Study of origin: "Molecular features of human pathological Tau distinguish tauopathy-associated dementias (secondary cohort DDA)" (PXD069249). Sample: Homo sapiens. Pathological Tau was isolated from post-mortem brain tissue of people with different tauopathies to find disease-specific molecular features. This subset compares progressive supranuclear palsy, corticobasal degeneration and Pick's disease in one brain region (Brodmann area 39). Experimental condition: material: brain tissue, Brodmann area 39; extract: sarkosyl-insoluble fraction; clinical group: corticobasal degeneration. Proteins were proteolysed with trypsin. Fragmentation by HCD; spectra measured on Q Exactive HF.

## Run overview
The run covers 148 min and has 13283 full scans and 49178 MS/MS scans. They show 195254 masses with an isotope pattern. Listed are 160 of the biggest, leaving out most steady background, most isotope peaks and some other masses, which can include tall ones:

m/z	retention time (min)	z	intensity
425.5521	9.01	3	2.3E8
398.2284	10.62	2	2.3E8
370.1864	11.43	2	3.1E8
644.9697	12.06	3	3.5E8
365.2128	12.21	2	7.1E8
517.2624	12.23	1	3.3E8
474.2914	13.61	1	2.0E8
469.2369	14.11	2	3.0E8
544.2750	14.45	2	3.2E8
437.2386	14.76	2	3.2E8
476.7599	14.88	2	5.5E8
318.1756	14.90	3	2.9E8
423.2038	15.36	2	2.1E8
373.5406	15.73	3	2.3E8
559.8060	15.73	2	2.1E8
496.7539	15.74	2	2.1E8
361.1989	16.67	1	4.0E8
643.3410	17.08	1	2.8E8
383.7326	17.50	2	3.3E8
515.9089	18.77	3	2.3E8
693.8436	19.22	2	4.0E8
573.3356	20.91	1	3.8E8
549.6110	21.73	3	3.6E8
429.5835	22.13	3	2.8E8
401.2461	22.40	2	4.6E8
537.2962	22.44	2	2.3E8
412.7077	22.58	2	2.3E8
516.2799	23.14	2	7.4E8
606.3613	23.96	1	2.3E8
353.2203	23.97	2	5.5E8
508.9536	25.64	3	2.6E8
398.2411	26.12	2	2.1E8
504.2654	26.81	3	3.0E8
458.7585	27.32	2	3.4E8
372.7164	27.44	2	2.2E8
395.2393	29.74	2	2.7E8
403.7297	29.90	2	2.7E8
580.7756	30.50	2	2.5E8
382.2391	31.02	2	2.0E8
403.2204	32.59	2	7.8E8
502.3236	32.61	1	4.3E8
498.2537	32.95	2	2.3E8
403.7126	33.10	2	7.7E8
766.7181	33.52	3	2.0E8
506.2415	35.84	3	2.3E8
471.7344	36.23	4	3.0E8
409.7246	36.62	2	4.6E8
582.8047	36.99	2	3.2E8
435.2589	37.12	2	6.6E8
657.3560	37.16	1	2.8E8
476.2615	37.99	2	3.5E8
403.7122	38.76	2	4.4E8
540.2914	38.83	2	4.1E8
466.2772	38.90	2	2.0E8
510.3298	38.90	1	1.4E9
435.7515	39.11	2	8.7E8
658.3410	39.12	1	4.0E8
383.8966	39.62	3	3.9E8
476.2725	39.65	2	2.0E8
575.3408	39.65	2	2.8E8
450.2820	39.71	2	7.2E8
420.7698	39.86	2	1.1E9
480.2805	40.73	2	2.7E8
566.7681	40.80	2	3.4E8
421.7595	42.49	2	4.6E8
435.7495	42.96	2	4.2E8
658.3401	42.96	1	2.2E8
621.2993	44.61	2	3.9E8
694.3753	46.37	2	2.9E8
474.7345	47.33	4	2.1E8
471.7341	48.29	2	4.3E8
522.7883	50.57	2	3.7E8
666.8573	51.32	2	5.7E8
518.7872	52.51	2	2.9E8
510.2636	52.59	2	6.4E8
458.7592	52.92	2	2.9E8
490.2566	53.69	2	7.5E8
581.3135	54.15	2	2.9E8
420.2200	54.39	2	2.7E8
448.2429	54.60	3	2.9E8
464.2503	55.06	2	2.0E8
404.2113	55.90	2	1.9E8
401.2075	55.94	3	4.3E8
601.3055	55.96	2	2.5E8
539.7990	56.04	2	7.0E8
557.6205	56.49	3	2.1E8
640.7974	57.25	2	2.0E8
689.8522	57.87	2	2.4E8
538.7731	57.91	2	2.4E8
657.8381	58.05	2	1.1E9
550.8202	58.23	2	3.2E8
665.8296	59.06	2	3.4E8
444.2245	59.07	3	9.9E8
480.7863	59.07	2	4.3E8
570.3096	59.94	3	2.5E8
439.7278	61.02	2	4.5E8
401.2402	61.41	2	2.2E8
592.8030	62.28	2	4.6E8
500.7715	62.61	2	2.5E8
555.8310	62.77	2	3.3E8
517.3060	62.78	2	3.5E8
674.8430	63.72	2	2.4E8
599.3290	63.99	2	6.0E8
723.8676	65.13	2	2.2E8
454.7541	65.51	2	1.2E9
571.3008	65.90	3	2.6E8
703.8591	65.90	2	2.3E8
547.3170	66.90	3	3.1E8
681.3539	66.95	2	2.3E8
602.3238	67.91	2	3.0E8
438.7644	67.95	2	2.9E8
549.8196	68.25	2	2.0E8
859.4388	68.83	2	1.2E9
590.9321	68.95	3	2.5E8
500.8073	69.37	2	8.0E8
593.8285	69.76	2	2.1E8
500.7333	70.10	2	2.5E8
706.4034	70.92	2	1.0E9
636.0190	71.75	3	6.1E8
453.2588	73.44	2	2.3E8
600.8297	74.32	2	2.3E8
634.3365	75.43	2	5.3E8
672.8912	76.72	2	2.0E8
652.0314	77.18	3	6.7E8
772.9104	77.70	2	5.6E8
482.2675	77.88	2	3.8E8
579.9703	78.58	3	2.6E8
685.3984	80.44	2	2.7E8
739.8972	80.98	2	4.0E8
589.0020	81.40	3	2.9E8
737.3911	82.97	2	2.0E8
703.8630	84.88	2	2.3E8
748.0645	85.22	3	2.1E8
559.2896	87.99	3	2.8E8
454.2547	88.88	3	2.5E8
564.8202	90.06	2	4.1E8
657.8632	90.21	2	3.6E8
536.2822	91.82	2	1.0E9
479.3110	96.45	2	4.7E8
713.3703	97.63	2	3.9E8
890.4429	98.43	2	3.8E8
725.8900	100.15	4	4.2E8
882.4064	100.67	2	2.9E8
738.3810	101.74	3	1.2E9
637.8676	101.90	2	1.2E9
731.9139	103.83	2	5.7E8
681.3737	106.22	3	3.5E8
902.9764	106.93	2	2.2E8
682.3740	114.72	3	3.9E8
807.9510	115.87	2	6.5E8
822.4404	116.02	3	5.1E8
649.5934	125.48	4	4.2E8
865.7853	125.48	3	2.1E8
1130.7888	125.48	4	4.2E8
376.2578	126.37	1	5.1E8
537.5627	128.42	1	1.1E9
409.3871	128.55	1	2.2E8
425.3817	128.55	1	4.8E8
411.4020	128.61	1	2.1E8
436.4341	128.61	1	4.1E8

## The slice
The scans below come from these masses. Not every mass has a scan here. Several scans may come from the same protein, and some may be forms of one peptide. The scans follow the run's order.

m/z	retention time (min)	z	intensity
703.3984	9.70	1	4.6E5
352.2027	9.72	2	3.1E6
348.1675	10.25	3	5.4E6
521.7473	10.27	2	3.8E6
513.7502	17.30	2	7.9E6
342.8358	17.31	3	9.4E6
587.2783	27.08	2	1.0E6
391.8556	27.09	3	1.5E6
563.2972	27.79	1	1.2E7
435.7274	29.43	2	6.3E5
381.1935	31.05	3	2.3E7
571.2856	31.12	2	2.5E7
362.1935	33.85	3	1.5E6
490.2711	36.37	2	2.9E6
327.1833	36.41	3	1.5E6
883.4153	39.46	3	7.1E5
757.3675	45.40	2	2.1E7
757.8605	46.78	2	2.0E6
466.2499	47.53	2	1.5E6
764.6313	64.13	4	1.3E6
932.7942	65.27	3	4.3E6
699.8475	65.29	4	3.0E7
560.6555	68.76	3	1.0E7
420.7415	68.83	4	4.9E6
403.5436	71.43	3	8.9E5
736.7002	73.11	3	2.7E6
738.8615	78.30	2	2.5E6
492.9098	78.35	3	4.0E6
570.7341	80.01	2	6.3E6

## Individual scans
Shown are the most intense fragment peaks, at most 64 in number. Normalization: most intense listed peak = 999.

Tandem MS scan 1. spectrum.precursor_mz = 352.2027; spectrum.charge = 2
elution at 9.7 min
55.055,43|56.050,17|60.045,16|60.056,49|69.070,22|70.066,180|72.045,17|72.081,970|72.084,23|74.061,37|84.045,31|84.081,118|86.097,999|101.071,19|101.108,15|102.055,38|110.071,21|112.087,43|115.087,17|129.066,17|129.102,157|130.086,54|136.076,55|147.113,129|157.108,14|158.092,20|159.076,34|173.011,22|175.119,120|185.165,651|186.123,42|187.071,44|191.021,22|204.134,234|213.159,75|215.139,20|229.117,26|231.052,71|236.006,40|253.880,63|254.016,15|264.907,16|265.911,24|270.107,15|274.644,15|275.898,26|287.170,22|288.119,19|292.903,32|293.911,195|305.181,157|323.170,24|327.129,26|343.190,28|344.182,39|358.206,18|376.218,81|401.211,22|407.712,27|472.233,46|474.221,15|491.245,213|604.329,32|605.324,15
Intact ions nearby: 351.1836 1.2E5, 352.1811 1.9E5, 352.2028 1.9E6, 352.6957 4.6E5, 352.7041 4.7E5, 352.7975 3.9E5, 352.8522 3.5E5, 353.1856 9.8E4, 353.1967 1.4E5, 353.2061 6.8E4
Top hit: VIDATGK (confident)
Source protein: Dihydropyrimidinase-related protein 5 (DPYSL5, Q9BPU6)
Peak annotations:
* 72.081 = imm(V)
* 74.061 = imm(T)
* 84.081 = imm(K-NH3)
* 86.097 = imm(L/I)
* 101.108 = imm(K)
* 129.102 = y1-H2O
* 130.086 = y1-NH3
* 147.113 = y1
* 159.076 = internal TG
* 185.165 = a2
* 186.123 = y2-H2O
* 187.071 = internal DA
* 204.134 = y2
* 213.159 = b2
* 229.117 = internal ID
* 270.107 = internal DAT-H2O
* 287.170 = y3-H2O
* 288.119 = internal DAT
* 305.181 = y3
* 358.206 = y4-H2O
* 376.218 = y4
* 474.221 = y5-NH3
* 491.245 = y5
* 604.329 = y6

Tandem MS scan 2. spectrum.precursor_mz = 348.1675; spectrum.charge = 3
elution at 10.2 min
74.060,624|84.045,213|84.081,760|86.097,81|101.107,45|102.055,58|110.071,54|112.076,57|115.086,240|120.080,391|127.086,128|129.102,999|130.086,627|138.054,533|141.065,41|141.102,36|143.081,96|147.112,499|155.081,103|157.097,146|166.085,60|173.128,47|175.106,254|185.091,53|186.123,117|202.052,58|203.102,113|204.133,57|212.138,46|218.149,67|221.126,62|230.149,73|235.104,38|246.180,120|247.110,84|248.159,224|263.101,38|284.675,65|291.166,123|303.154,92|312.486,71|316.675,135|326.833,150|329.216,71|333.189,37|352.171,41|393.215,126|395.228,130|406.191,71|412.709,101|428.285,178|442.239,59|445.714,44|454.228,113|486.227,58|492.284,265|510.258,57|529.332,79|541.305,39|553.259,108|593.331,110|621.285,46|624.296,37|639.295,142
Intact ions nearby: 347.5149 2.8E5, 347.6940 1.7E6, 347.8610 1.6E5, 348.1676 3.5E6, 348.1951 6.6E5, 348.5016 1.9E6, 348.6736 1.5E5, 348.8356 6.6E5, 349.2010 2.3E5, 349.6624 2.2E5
Top hit: AM[+15.9949]GKEDFTK (confident)
Source protein: Dihydropyrimidinase-related protein 5 (DPYSL5, Q9BPU6)
Peak annotations:
* 74.060 = y1^2
* 84.045 = imm(E-H2O)
* 84.081 = imm(K-NH3)
* 101.107 = imm(K)
* 102.055 = imm(E)
* 120.080 = imm(F)
* 129.102 = y1-H2O
* 130.086 = y1-NH3
* 147.112 = y1
* 155.081 = b2-CH4SO
* 230.149 = y2-H2O
* 248.159 = y2
* 326.833 = precursor-CH4SO^3
* 395.228 = y3
* 412.709 = y7^2
* 454.228 = y8-CH4SO^2
* 486.227 = y8^2
* 510.258 = y4
* 621.285 = y5-H2O
* 639.295 = y5

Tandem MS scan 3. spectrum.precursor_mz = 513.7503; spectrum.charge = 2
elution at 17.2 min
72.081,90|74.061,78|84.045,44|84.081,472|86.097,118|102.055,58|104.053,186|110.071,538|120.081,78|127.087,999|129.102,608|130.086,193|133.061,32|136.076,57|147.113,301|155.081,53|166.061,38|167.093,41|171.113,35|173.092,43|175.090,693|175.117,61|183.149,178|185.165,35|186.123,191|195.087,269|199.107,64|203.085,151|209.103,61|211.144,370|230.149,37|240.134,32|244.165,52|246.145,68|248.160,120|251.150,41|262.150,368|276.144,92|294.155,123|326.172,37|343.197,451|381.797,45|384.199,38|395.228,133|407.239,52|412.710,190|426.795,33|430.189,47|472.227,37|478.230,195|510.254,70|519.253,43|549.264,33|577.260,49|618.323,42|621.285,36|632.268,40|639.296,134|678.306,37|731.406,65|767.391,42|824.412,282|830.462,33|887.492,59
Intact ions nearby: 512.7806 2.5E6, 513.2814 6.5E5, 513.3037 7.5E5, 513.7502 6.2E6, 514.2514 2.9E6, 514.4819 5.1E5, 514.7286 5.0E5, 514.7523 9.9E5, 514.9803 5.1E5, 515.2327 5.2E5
Compared with scan 2, this peptide measures about 15.99 Da lighter. The peaks in common include scan 2's y1, y2, y3, y4, y5 and y7^2. Moved by the same mass, divided by the ion's charge: scan 2's y8^2 to 478.230.
Top hit: AMGKEDFTK (confident)
Source protein: Dihydropyrimidinase-related protein 5 (DPYSL5, Q9BPU6)
Peak annotations:
* 74.061 = imm(T)
* 84.045 = imm(E-H2O)
* 84.081 = imm(K-NH3)
* 102.055 = imm(E)
* 104.053 = imm(M)
* 120.081 = imm(F)
* 129.102 = y1-H2O
* 130.086 = y1-NH3
* 147.113 = y1
* 175.090 = a2
* 203.085 = b2
* 230.149 = y2-H2O
* 248.160 = y2
* 384.199 = y6^2
* 395.228 = y3
* 412.710 = y7^2
* 430.189 = internal GKED
* 478.230 = y8^2
* 510.254 = y4
* 621.285 = y5-H2O
* 632.268 = b6
* 639.296 = y5
* 767.391 = y6
* 824.412 = y7
Probable co-eluting peptide: HGVIVAADSR/2 at m/z 512.78, with y1 175.117, b2 195.087, y2 262.150, b3 294.155, b4 407.239, y5 519.253, y6 618.323, y7 731.406, y9 887.492

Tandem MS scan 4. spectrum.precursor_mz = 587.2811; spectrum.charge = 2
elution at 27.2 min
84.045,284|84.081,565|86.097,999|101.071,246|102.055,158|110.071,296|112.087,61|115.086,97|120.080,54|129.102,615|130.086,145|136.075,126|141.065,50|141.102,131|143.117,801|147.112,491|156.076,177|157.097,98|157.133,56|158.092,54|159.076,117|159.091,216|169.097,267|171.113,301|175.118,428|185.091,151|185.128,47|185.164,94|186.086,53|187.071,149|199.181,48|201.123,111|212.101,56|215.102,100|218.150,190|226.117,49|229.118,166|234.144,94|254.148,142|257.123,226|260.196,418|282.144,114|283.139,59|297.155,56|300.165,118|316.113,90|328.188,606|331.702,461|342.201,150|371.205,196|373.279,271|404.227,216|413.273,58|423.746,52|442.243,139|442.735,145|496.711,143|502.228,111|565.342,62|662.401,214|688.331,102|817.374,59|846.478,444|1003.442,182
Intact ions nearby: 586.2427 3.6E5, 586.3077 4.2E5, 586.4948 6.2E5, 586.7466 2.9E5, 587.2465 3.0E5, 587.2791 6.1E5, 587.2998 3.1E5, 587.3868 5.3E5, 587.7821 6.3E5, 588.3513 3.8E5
Top hit: AVGEEVW[+31.9898]HSK (probable)
Source protein: Neural cell adhesion molecule 1 (NCAM1, P13591)
Peak annotations:
* 84.045 = imm(E-H2O)
* 84.081 = imm(K-NH3)
* 102.055 = imm(E)
* 110.071 = imm(H)
* 129.102 = y1-H2O
* 130.086 = y1-NH3
* 143.117 = a2
* 147.112 = y1
* 159.091 = imm(W)
* 171.113 = b2
* 234.144 = y2
* 316.113 = internal GEE
* 371.205 = y3
* 502.228 = y8^2
* 688.331 = y5
* 817.374 = y6
* 1003.442 = y8

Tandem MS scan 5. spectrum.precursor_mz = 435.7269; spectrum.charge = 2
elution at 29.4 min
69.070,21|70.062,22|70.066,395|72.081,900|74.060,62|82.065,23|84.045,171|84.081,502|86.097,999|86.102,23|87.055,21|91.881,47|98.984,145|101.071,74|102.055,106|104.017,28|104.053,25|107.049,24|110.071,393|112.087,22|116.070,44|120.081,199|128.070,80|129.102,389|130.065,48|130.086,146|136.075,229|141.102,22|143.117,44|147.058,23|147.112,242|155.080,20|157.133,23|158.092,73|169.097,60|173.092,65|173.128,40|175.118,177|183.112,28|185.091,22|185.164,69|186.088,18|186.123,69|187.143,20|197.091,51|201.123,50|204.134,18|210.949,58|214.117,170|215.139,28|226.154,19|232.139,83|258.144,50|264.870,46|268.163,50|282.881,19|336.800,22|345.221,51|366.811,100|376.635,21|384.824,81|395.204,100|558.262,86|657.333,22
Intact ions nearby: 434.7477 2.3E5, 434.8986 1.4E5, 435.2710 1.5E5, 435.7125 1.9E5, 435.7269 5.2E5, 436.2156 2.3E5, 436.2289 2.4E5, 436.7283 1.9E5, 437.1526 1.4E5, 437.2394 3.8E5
Top hit: VNVYYGR (confident)
Source protein: Synaptotagmin-11 (SYT11, Q9BT88)
Peak annotations:
* 72.081 = imm(V)
* 87.055 = imm(N)
* 112.087 = imm(R-NH3)
* 136.075 = imm(Y)
* 158.092 = y1-NH3
* 175.118 = y1
* 186.123 = a2
* 197.091 = b2-NH3
* 214.117 = b2
* 232.139 = y2
* 395.204 = y3
* 558.262 = y4
* 657.333 = y5

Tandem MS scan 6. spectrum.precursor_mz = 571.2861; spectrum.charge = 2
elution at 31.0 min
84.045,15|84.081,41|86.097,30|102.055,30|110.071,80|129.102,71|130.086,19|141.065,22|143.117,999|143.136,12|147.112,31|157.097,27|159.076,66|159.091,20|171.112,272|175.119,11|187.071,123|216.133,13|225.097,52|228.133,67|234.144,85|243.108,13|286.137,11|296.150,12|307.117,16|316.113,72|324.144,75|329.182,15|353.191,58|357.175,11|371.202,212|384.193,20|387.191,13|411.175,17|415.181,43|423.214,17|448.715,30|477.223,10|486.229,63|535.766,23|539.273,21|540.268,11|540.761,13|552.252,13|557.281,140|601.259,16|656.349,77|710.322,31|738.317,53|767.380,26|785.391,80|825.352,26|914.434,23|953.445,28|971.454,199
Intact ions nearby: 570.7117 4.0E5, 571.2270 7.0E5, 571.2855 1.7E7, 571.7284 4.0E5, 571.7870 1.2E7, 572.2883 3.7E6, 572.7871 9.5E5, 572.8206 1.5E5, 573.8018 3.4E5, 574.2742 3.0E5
Compared with scan 4, the neutral mass is about 31.99 Da lighter. The peaks in common include scan 4's b2, y1, y2 and y3. Shifted by that mass: that scan's y5 to 656.349, y6 to 785.391, y8 to 971.454.
Top hit: AVGEEVWHSK (confident)
Source protein: Neural cell adhesion molecule 1 (NCAM1, P13591)
Peak annotations:
* 84.045 = imm(E-H2O)
* 84.081 = imm(K-NH3)
* 102.055 = imm(E)
* 110.071 = imm(H)
* 129.102 = y1-H2O
* 130.086 = y1-NH3
* 143.117 = a2
* 147.112 = y1
* 157.097 = internal VG
* 159.076 = internal GE-CO
* 159.091 = imm(W)
* 171.112 = b2
* 187.071 = internal GE
* 216.133 = y2-H2O
* 225.097 = internal HS
* 228.133 = b3
* 234.144 = y2
* 286.137 = internal VGE
* 296.150 = internal WH-CO
* 316.113 = internal GEE
* 324.144 = internal WH
* 329.182 = a4
* 353.191 = y3-H2O
* 357.175 = b4
* 371.202 = y3
* 384.193 = y6-H2O^2
* 411.175 = internal WHS
* 415.181 = internal VGEE
* 423.214 = internal VWH
* 448.715 = y7-H2O^2
* 477.223 = y8-H2O^2
* 535.766 = y9^2
* 539.273 = y4-H2O
* 552.252 = internal EVWH
* 557.281 = y4
* 656.349 = y5
* 767.380 = y6-H2O
* 785.391 = y6
* 914.434 = y7
* 953.445 = y8-H2O
* 971.454 = y8

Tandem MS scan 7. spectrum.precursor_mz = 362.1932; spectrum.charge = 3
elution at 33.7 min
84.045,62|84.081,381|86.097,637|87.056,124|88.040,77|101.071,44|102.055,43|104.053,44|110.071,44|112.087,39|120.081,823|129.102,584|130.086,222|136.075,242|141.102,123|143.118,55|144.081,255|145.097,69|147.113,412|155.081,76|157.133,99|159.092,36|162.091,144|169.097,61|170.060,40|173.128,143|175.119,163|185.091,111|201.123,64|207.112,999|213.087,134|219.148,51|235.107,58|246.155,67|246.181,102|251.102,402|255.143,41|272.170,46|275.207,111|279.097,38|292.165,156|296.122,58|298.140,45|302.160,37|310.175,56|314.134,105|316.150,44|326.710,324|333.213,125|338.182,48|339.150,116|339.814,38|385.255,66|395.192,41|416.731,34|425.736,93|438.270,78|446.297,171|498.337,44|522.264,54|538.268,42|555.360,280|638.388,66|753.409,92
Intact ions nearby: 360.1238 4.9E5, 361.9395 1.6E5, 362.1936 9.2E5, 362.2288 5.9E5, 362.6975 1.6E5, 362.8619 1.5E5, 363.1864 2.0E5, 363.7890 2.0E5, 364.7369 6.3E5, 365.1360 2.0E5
Top hit: SFPDTVYKK (confident)
Source protein: Dihydropyrimidinase-related protein 5 (DPYSL5, Q9BPU6)
Peak annotations:
* 84.081 = imm(K-NH3)
* 88.040 = imm(D)
* 120.081 = imm(F)
* 129.102 = y1-H2O
* 130.086 = y1-NH3
* 136.075 = imm(Y)
* 147.113 = y1
* 207.112 = a2
* 235.107 = b2
* 275.207 = y2
* 296.122 = internal PDT-H2O
* 298.140 = internal DTV-H2O
* 314.134 = internal PDT
* 316.150 = internal DTV
* 416.731 = y7-H2O^2
* 425.736 = y7^2
* 438.270 = y3
* 638.388 = y5
* 753.409 = y6

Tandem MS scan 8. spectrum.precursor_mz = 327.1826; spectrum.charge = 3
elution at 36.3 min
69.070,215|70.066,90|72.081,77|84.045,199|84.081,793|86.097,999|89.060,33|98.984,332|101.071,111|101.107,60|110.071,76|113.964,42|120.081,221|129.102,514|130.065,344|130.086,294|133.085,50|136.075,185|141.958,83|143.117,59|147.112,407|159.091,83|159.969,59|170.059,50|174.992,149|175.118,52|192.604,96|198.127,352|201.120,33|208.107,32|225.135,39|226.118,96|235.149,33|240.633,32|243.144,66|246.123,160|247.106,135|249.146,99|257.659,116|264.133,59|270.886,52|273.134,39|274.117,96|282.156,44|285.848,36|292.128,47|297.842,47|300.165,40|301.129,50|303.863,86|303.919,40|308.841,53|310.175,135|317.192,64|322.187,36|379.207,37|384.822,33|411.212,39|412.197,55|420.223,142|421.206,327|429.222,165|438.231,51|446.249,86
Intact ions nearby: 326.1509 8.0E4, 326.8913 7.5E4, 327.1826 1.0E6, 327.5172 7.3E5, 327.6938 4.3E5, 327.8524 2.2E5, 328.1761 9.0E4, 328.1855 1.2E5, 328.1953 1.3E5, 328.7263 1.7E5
Top hit: KNWIQYK (confident)
Source protein: Fibrinogen gamma chain (FGG, P02679)
Peak annotations:
* 84.045 = imm(Q-NH3)
* 84.081 = imm(K-NH3)
* 86.097 = imm(L/I)
* 101.071 = imm(Q)
* 101.107 = a1
* 129.102 = y1-H2O
* 130.086 = y1-NH3
* 136.075 = imm(Y)
* 147.112 = y1
* 159.091 = imm(W)
* 225.135 = b2-H2O
* 226.118 = b2-NH3
* 243.144 = b2
* 310.175 = y2
* 411.212 = b3-H2O
* 412.197 = b3-NH3
* 420.223 = y3-H2O
* 421.206 = y3-NH3
* 429.222 = b3
* 438.231 = y3

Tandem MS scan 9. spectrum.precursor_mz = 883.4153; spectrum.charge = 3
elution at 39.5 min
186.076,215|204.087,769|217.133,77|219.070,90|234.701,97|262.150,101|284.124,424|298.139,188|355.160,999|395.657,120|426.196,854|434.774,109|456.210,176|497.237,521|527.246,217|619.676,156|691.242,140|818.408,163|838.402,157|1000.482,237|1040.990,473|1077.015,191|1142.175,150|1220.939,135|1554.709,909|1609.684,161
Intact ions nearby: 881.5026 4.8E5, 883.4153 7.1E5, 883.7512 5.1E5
Top hit: none found

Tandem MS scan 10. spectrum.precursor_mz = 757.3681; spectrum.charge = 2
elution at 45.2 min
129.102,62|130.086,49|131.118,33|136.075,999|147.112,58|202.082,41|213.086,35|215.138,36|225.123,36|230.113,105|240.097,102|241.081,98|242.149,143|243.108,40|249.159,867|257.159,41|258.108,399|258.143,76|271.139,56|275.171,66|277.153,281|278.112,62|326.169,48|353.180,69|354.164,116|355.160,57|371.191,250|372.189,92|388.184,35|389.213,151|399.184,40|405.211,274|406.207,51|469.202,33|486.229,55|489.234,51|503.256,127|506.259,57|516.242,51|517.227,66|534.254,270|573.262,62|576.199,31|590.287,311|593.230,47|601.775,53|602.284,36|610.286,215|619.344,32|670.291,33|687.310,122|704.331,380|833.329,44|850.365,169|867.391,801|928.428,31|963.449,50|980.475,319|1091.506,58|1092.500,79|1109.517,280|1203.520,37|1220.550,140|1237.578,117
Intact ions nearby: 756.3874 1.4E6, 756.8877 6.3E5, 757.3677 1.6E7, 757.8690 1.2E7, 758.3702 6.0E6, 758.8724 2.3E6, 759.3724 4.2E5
Top hit: YLQEIYNSNNQK (confident)
Source protein: Fibrinogen gamma chain (FGG, P02679)
Peak annotations:
* 129.102 = y1-H2O
* 130.086 = y1-NH3
* 136.075 = imm(Y)
* 147.112 = y1
* 202.082 = internal NS
* 230.113 = internal QE-CO
* 240.097 = internal QE-H2O
* 242.149 = internal LQ
* 243.108 = internal NQ
* 249.159 = a2
* 257.159 = y2-H2O
* 258.108 = internal QE
* 258.143 = y2-NH3
* 275.171 = y2
* 277.153 = b2
* 278.112 = internal YN
* 353.180 = internal LQE-H2O
* 371.191 = internal LQE
* 372.189 = y3-NH3
* 388.184 = b3-NH3
* 389.213 = y3
* 405.211 = b3
* 486.229 = y4-NH3
* 503.256 = y4
* 506.259 = a4
* 516.242 = b4-H2O
* 517.227 = b4-NH3
* 534.254 = b4
* 573.262 = y5-NH3
* 590.287 = y5
* 610.286 = y10-H2O^2
* 687.310 = y6-NH3
* 704.331 = y6
* 850.365 = y7-NH3
* 867.391 = y7
* 963.449 = y8-NH3
* 980.475 = y8
* 1091.506 = y9-H2O
* 1092.500 = y9-NH3
* 1109.517 = y9
* 1220.550 = y10-NH3
* 1237.578 = y10

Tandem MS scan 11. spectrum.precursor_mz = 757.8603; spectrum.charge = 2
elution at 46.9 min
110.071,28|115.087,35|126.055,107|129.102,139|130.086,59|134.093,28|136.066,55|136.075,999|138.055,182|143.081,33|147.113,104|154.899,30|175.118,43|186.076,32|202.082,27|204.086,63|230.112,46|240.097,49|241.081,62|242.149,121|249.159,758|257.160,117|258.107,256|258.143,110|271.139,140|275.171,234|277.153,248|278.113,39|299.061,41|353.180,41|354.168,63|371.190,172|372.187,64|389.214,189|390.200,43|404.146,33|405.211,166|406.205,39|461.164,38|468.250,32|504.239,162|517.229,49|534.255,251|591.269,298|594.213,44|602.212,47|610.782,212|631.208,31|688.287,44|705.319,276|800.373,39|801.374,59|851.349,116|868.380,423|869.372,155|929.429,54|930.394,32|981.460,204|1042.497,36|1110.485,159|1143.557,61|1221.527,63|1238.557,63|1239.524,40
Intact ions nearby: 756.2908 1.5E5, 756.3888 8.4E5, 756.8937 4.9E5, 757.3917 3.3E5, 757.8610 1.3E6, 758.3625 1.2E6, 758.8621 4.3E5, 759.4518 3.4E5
Relative to scan 10, this peptide measures about 0.98 Da heavier. Shared peaks include scan 10's b2, b3, b4, y1, y2 and y3. Moved by the same mass: that scan's y4 to 504.239, y5 to 591.269, y6 to 705.319, y7 to 868.380, y8 to 981.460.
Top hit: YLQEIYNSN[+0.9840]NQK (likely); YLQEIYNSNN[+0.9840]QK (unlikely)
Localization is not certain.
Source protein: Fibrinogen gamma chain (FGG, P02679)
Peak annotations for the leading candidate:
* 129.102 = y1-H2O
* 130.086 = y1-NH3
* 136.075 = imm(Y)
* 147.113 = y1
* 202.082 = internal NS
* 230.112 = internal QE-CO
* 240.097 = internal QE-H2O
* 242.149 = internal LQ
* 249.159 = a2
* 257.160 = y2-H2O
* 258.107 = internal QE
* 258.143 = y2-NH3
* 275.171 = y2
* 277.153 = b2
* 278.113 = internal YN
* 353.180 = internal LQE-H2O
* 371.190 = internal LQE
* 372.187 = y3-NH3
* 389.214 = y3
* 405.211 = b3
* 504.239 = y4
* 517.229 = b4-NH3
* 534.255 = b4
* 591.269 = y5
* 610.782 = y10-H2O^2
* 688.287 = y6-NH3
* 705.319 = y6
* 851.349 = y7-NH3
* 868.380 = y7
* 981.460 = y8
* 1221.527 = y10-NH3
* 1238.557 = y10

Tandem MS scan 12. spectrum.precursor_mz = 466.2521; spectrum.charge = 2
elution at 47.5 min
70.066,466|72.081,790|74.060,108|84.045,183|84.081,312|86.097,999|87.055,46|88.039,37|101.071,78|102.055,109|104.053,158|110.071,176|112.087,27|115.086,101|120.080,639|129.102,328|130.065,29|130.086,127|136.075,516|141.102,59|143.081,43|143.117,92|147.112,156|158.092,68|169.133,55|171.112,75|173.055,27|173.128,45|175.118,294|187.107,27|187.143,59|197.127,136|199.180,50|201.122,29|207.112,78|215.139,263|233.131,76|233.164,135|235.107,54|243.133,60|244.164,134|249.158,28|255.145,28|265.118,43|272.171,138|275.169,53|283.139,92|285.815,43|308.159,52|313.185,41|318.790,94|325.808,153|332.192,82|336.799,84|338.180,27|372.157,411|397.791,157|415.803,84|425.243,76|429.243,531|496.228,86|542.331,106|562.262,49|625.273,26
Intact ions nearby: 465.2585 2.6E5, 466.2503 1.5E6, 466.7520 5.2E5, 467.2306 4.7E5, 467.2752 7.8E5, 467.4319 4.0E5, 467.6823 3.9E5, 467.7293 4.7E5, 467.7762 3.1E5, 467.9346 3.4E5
Top hit: ELM[+15.9949]IPGGAK (probable)
Source protein: Dihydropyrimidinase-related protein 5 (DPYSL5, Q9BPU6)
Peak annotations:
* 70.066 = imm(P)
* 84.045 = imm(E-H2O)
* 84.081 = imm(K-NH3)
* 86.097 = imm(L/I)
* 102.055 = a1
* 104.053 = imm(M)
* 129.102 = y1-H2O
* 130.086 = y1-NH3
* 147.112 = y1
* 201.122 = y2-NH3
* 215.139 = a2
* 243.133 = b2
* 275.169 = y3
* 283.139 = internal PGGA
* 332.192 = y4
* 372.157 = b3-H2O
* 429.243 = y5
* 542.331 = y6

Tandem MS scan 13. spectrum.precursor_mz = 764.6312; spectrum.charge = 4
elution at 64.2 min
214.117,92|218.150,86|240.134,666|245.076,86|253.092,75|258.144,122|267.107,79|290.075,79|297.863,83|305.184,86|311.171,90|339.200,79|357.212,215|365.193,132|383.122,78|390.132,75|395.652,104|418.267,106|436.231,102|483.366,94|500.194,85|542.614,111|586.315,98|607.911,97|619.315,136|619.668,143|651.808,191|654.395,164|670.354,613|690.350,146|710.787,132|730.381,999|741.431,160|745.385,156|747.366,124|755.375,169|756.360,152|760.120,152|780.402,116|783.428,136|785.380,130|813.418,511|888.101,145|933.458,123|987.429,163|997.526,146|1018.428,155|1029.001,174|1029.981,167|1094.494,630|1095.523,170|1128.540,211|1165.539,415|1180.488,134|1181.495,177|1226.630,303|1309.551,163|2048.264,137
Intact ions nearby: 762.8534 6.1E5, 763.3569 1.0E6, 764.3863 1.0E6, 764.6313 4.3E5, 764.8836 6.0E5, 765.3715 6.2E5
Top hit: EKVAQLEAQC[+71.0371]QEPC[+71.0371]KDTVQIHDITGK selected as M+2 (probable)
Source protein: Fibrinogen gamma chain (FGG, P02679)
Peak annotations:
* 240.134 = b2-H2O
* 258.144 = b2
* 305.184 = y3
* 339.200 = b3-H2O
* 357.212 = b3
* 418.267 = y4
* 542.614 = y14^3
* 670.354 = y6
* 783.428 = y7
* 813.418 = y14^2
* 933.458 = y16-NH3^2
* 997.526 = b9
* 1029.001 = y17^2
* 1128.540 = y19^2
* 1226.630 = y11

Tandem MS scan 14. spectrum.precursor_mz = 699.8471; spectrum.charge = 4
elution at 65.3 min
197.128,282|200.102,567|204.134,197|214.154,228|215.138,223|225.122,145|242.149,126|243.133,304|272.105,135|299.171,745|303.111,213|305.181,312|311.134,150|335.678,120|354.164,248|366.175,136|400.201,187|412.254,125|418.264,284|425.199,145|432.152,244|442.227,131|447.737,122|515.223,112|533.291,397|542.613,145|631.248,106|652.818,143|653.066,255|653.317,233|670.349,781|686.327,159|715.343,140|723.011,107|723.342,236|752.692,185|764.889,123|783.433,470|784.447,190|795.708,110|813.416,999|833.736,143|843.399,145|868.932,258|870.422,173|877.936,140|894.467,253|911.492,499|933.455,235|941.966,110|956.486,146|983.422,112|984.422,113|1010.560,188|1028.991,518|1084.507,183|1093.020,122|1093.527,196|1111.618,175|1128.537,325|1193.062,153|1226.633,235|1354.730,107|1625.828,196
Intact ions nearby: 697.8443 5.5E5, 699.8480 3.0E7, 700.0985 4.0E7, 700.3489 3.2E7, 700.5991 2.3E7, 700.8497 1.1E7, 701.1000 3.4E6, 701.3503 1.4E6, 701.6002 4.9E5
Top hit: VAQLEAQC[+71.0371]QEPC[+71.0371]KDTVQIHDITGK (confident)
Source protein: Fibrinogen gamma chain (FGG, P02679)
Peak annotations:
* 197.128 = internal IT-H2O
* 200.102 = internal AQ
* 204.134 = y2
* 214.154 = internal QL-CO
* 215.138 = internal IT
* 225.122 = internal LE-H2O
* 242.149 = internal QL
* 243.133 = internal LE
* 272.105 = internal PC[+71.0371]
* 299.171 = b3
* 303.111 = internal QC[+71.0371]
* 305.181 = y3
* 335.678 = y6^2
* 366.175 = internal IHD
* 400.201 = internal PC[+71.0371]K
* 412.254 = b4
* 418.264 = y4
* 432.152 = internal C[+71.0371]QE
* 442.227 = internal AQLE
* 447.737 = y8-NH3^2
* 515.223 = internal PC[+71.0371]KD
* 533.291 = y5
* 542.613 = y14^3
* 653.317 = y6-NH3
* 670.349 = y6
* 686.327 = y17^3
* 715.343 = internal PC[+71.0371]KDTV
* 752.692 = y19^3
* 764.889 = y13^2
* 783.433 = y7
* 795.708 = y20^3
* 813.416 = y14^2
* 868.932 = y15-H2O^2
* 877.936 = y15^2
* 894.467 = y8-NH3
* 911.492 = y8
* 933.455 = y16-NH3^2
* 941.966 = y16^2
* 1010.560 = y9
* 1028.991 = y17^2
* 1084.507 = y18-NH3^2
* 1093.020 = y18^2
* 1093.527 = y18^2 M+1
* 1128.537 = y19^2
* 1193.062 = y20^2
* 1226.633 = y11
* 1354.730 = y12
* 1625.828 = y14

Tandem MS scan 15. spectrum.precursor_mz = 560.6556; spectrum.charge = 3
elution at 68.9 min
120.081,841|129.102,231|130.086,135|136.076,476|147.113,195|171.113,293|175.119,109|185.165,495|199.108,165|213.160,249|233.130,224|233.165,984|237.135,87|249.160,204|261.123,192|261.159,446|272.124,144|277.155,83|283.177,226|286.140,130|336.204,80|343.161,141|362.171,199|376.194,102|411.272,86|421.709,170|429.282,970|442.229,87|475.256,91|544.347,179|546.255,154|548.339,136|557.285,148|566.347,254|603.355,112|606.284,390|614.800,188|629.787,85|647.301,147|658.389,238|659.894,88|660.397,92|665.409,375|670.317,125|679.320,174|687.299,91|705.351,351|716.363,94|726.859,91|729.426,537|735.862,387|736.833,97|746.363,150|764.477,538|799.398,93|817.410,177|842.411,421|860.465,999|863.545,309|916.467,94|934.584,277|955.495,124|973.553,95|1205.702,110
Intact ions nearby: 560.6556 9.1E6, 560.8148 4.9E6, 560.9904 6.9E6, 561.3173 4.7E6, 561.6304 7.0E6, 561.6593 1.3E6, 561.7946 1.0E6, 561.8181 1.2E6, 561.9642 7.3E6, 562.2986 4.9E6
Top hit: TPYLGDVAVVVHPGKK (confident)
Source protein: Dihydropyrimidinase-related protein 5 (DPYSL5, Q9BPU6)
Peak annotations:
* 129.102 = y1-H2O
* 130.086 = y1-NH3
* 136.076 = imm(Y)
* 147.113 = y1
* 171.113 = a2
* 199.108 = b2
* 272.124 = internal GDV
* 283.177 = internal PGK
* 286.140 = internal LGD
* 336.204 = internal VVH
* 343.161 = internal GDVA
* 362.171 = b3
* 411.272 = y4-H2O
* 429.282 = y4
* 475.256 = b4
* 546.255 = internal PYLGD
* 566.347 = y5
* 603.355 = y12^2
* 647.301 = b6
* 659.894 = y13^2
* 660.397 = y13^2 M+1
* 665.409 = y6
* 764.477 = y7
* 799.398 = b8-H2O
* 817.410 = b8
* 863.545 = y8
* 934.584 = y9
* 1205.702 = y12

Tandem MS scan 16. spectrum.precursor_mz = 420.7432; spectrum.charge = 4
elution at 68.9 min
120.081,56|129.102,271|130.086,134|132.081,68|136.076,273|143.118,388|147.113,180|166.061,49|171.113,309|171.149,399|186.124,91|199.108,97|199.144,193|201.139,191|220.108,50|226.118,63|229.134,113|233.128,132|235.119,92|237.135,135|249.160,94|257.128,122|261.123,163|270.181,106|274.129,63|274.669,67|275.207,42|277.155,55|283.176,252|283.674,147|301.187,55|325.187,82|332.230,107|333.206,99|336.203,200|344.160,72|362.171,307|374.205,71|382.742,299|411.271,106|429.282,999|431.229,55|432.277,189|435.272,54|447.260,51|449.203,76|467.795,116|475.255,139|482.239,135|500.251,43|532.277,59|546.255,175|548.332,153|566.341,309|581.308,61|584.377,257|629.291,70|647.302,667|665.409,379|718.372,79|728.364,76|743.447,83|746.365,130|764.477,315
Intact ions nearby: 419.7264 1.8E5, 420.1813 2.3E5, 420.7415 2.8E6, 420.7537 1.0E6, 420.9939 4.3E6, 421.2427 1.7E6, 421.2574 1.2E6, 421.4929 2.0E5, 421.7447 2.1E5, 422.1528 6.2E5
Same neutral mass as scan 15, in a different charge state and at about the same time. Shared peaks include scan 15's b3, b4, b6, y1, y4, y5, y6 and y7.
Top hit: TPYLGDVAVVVHPGKK (confident)
Source protein: Dihydropyrimidinase-related protein 5 (DPYSL5, Q9BPU6)
Peak annotations:
* 129.102 = y1-H2O
* 130.086 = y1-NH3
* 136.076 = imm(Y)
* 147.113 = y1
* 171.113 = a2
* 171.149 = internal VV-CO
* 186.124 = internal GK
* 199.108 = b2
* 199.144 = internal VV
* 233.128 = internal PY-CO
* 235.119 = internal HP
* 237.135 = internal VH
* 249.160 = internal YL-CO
* 261.123 = internal PY
* 270.181 = internal VAV
* 275.207 = y2
* 277.155 = internal YL
* 283.176 = internal PGK
* 283.674 = y5^2
* 332.230 = y3
* 333.206 = y6^2
* 336.203 = internal VVH
* 344.160 = b3-H2O
* 362.171 = b3
* 374.205 = internal PYL
* 382.742 = y7^2
* 411.271 = y4-H2O
* 429.282 = y4
* 431.229 = internal PYLG
* 432.277 = y8^2
* 435.272 = internal VVVH
* 447.260 = a4
* 449.203 = internal YLGD
* 467.795 = y9^2
* 475.255 = b4
* 532.277 = b5
* 546.255 = internal PYLGD
* 566.341 = y5
* 629.291 = b6-H2O
* 647.302 = b6
* 665.409 = y6
* 718.372 = a7
* 728.364 = b7-H2O
* 746.365 = b7
* 764.477 = y7

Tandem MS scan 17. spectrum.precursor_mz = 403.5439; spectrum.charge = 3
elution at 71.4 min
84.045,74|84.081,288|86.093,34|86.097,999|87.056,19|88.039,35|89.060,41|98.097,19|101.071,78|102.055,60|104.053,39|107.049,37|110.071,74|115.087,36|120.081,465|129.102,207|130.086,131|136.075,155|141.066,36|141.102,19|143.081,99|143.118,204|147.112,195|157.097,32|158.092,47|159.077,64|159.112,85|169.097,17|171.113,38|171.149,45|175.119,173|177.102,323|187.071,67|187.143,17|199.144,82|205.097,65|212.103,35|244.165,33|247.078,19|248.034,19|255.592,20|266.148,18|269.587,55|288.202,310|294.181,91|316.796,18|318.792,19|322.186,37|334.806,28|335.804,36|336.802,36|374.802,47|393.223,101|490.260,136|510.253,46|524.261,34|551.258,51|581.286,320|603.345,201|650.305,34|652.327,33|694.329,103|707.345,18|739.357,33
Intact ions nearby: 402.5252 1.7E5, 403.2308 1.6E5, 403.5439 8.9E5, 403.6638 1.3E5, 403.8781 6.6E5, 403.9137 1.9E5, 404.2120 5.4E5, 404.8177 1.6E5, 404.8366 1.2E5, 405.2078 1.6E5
Top hit: GLGEISAASEFK (confident)
Source protein: Neural cell adhesion molecule 1 (NCAM1, P13591)
Peak annotations:
* 84.045 = imm(E-H2O)
* 84.081 = imm(K-NH3)
* 86.097 = imm(L/I)
* 102.055 = imm(E)
* 115.087 = internal AA-CO
* 120.081 = imm(F)
* 129.102 = y1-H2O
* 130.086 = y1-NH3
* 141.066 = internal SA-H2O
* 143.081 = internal AA
* 143.118 = a2
* 147.112 = y1
* 159.077 = internal SA
* 171.113 = b2
* 187.071 = internal GE
* 294.181 = y2
* 510.253 = y4
* 581.286 = y5
* 652.327 = y6
* 739.357 = y7

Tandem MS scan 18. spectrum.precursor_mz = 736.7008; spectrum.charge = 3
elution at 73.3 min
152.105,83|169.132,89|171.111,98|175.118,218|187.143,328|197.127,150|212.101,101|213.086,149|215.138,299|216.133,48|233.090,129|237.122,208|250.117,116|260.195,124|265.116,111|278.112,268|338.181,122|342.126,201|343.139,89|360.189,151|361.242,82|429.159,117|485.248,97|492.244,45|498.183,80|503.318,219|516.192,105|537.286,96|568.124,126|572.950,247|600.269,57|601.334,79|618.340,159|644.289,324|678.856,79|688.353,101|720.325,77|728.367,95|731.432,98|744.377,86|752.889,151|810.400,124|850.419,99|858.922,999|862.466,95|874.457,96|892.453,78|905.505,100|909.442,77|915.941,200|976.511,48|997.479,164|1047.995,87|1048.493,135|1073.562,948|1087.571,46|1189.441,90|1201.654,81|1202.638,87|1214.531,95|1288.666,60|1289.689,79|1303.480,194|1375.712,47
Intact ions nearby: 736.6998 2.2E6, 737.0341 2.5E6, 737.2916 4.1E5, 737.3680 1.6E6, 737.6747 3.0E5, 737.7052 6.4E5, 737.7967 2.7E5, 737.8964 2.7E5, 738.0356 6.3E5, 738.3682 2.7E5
Top hit: LTYNPDESSKPNMIDAATLK (confident)
Source protein: Fibrinogen gamma chain (FGG, P02679)
Peak annotations:
* 187.143 = a2
* 197.127 = b2-H2O
* 212.101 = internal NP
* 213.086 = internal PD
* 215.138 = b2
* 216.133 = internal SK
* 237.122 = internal TY-CO
* 250.117 = internal YN-CO
* 260.195 = y2
* 265.116 = internal TY
* 278.112 = internal YN
* 342.126 = internal PDE
* 343.139 = internal PNM
* 360.189 = b3-H2O
* 361.242 = y3
* 429.159 = internal PDES
* 492.244 = b4
* 503.318 = y5
* 516.192 = internal PDESS
* 537.286 = y10^2
* 601.334 = y11^2
* 618.340 = y6
* 644.289 = internal PDESSK
* 688.353 = y13^2
* 731.432 = y7
* 744.377 = y14-NH3^2
* 752.889 = y14^2
* 810.400 = y15^2
* 850.419 = y16-NH3^2
* 858.922 = y16^2
* 862.466 = y8
* 915.941 = y17^2
* 976.511 = y9
* 997.479 = y18^2
* 1047.995 = y19^2
* 1048.493 = y19^2 M+1
* 1073.562 = y10
* 1201.654 = y11
* 1375.712 = y13

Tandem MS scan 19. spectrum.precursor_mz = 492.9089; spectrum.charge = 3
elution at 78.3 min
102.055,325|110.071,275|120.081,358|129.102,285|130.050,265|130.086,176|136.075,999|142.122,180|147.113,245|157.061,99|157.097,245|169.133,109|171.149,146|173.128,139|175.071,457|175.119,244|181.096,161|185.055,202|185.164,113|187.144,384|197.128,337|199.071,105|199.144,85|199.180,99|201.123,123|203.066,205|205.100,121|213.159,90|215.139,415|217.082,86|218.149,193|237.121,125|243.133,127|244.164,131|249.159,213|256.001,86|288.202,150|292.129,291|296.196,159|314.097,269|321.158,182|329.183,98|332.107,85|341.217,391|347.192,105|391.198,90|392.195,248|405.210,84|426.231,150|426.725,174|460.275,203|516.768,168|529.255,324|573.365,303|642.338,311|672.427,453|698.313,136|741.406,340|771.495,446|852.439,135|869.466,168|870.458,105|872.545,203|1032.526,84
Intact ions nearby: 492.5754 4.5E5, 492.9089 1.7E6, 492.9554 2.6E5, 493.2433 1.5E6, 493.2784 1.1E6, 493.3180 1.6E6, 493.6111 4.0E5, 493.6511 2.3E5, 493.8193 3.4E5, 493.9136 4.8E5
Top hit: DSELYQVLHAC[+71.0371]K (confident)
Source protein: Dihydropyrimidinase-related protein 5 (DPYSL5, Q9BPU6)
Peak annotations:
* 102.055 = imm(E)
* 110.071 = imm(H)
* 129.102 = y1-H2O
* 130.086 = y1-NH3
* 136.075 = imm(Y)
* 147.113 = y1
* 175.071 = a2
* 185.055 = b2-H2O
* 203.066 = b2
* 314.097 = b3-H2O
* 321.158 = y2
* 332.107 = b3
* 341.217 = internal QVL
* 391.198 = internal YQV
* 392.195 = y3
* 405.210 = internal LYQ
* 426.725 = y7-NH3^2
* 516.768 = y8^2
* 529.255 = y4
* 642.338 = y5
* 741.406 = y6
* 852.439 = y7-NH3
* 869.466 = y7
* 1032.526 = y8

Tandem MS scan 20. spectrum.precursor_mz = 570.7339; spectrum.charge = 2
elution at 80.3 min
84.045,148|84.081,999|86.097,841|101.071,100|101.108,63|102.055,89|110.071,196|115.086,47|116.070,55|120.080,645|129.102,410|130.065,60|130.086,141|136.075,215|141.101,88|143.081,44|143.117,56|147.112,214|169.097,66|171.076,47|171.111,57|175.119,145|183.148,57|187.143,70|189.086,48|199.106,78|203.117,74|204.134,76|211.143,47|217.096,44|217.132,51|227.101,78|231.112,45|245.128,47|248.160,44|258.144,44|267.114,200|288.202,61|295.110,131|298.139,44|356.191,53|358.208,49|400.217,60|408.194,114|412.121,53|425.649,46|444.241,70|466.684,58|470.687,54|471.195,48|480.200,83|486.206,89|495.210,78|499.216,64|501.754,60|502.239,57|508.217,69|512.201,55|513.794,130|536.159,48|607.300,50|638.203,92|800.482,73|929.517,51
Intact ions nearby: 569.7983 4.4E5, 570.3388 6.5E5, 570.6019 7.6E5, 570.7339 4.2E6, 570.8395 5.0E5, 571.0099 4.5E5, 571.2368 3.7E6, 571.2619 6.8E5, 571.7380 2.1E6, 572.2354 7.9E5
Top hit: TSAC[+71.0371]C[+71.0371]PSC[+71.0371]R (probable)
Source protein: von Willebrand factor (VWF, P04275)
Peak annotations:
* 171.076 = b2-H2O
* 175.119 = y1
* 189.086 = b2

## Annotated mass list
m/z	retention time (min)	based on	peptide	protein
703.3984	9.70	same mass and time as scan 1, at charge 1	VIDATGK	DPYSL5
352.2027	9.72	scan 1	VIDATGK	DPYSL5
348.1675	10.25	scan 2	AM[+15.9949]GKEDFTK	DPYSL5
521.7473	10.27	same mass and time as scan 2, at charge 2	AM[+15.9949]GKEDFTK	DPYSL5
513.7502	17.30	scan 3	AMGKEDFTK	DPYSL5
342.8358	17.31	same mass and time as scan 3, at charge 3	AMGKEDFTK	DPYSL5
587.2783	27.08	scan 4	AVGEEVW[+31.9898]HSK	NCAM1
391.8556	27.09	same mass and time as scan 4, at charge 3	AVGEEVW[+31.9898]HSK	NCAM1
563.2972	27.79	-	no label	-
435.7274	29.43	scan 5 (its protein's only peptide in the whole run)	VNVYYGR	SYT11 (rests on one peptide)
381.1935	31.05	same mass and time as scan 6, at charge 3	AVGEEVWHSK	NCAM1
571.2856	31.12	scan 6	AVGEEVWHSK	NCAM1
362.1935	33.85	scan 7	SFPDTVYKK	DPYSL5
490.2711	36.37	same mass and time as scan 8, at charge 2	KNWIQYK	FGG
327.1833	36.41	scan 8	KNWIQYK	FGG
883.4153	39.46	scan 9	no label	-
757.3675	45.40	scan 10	YLQEIYNSNNQK	FGG
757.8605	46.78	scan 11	YLQEIYNSN[+0.9840]NQK (site uncertain)	FGG
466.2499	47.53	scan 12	ELM[+15.9949]IPGGAK	DPYSL5
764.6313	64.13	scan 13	EKVAQLEAQC[+71.0371]QEPC[+71.0371]KDTVQIHDITGK selected as M+2	FGG
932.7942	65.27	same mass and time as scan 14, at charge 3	VAQLEAQC[+71.0371]QEPC[+71.0371]KDTVQIHDITGK	FGG
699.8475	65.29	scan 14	VAQLEAQC[+71.0371]QEPC[+71.0371]KDTVQIHDITGK	FGG
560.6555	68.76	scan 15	TPYLGDVAVVVHPGKK	DPYSL5
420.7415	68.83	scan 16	TPYLGDVAVVVHPGKK	DPYSL5
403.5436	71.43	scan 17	GLGEISAASEFK	NCAM1
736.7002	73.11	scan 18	LTYNPDESSKPNMIDAATLK	FGG
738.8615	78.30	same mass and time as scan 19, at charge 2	DSELYQVLHAC[+71.0371]K	DPYSL5
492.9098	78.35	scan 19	DSELYQVLHAC[+71.0371]K	DPYSL5
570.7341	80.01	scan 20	TSAC[+71.0371]C[+71.0371]PSC[+71.0371]R	VWF

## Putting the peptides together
- Scans 1, 2, 3, 7, 12, 15, 16 and 19: 6 peptides of Dihydropyrimidinase-related protein 5 (DPYSL5, Q9BPU6). These scans cover residues 41-56, 171-182, 335-343, 466-474 and 490-505 of its 564 residues.
- Scans 4, 6 and 17: 2 peptides of Neural cell adhesion molecule 1 (NCAM1, P13591). These scans cover residues 549-558 and 593-604 of its 858 residues.
- Scans 8, 10, 11, 13, 14 and 18: 5 peptides of Fibrinogen gamma chain (FGG, P02679). These scans cover residues 92-111, 135-146, 152-177 and 232-238 of its 453 residues.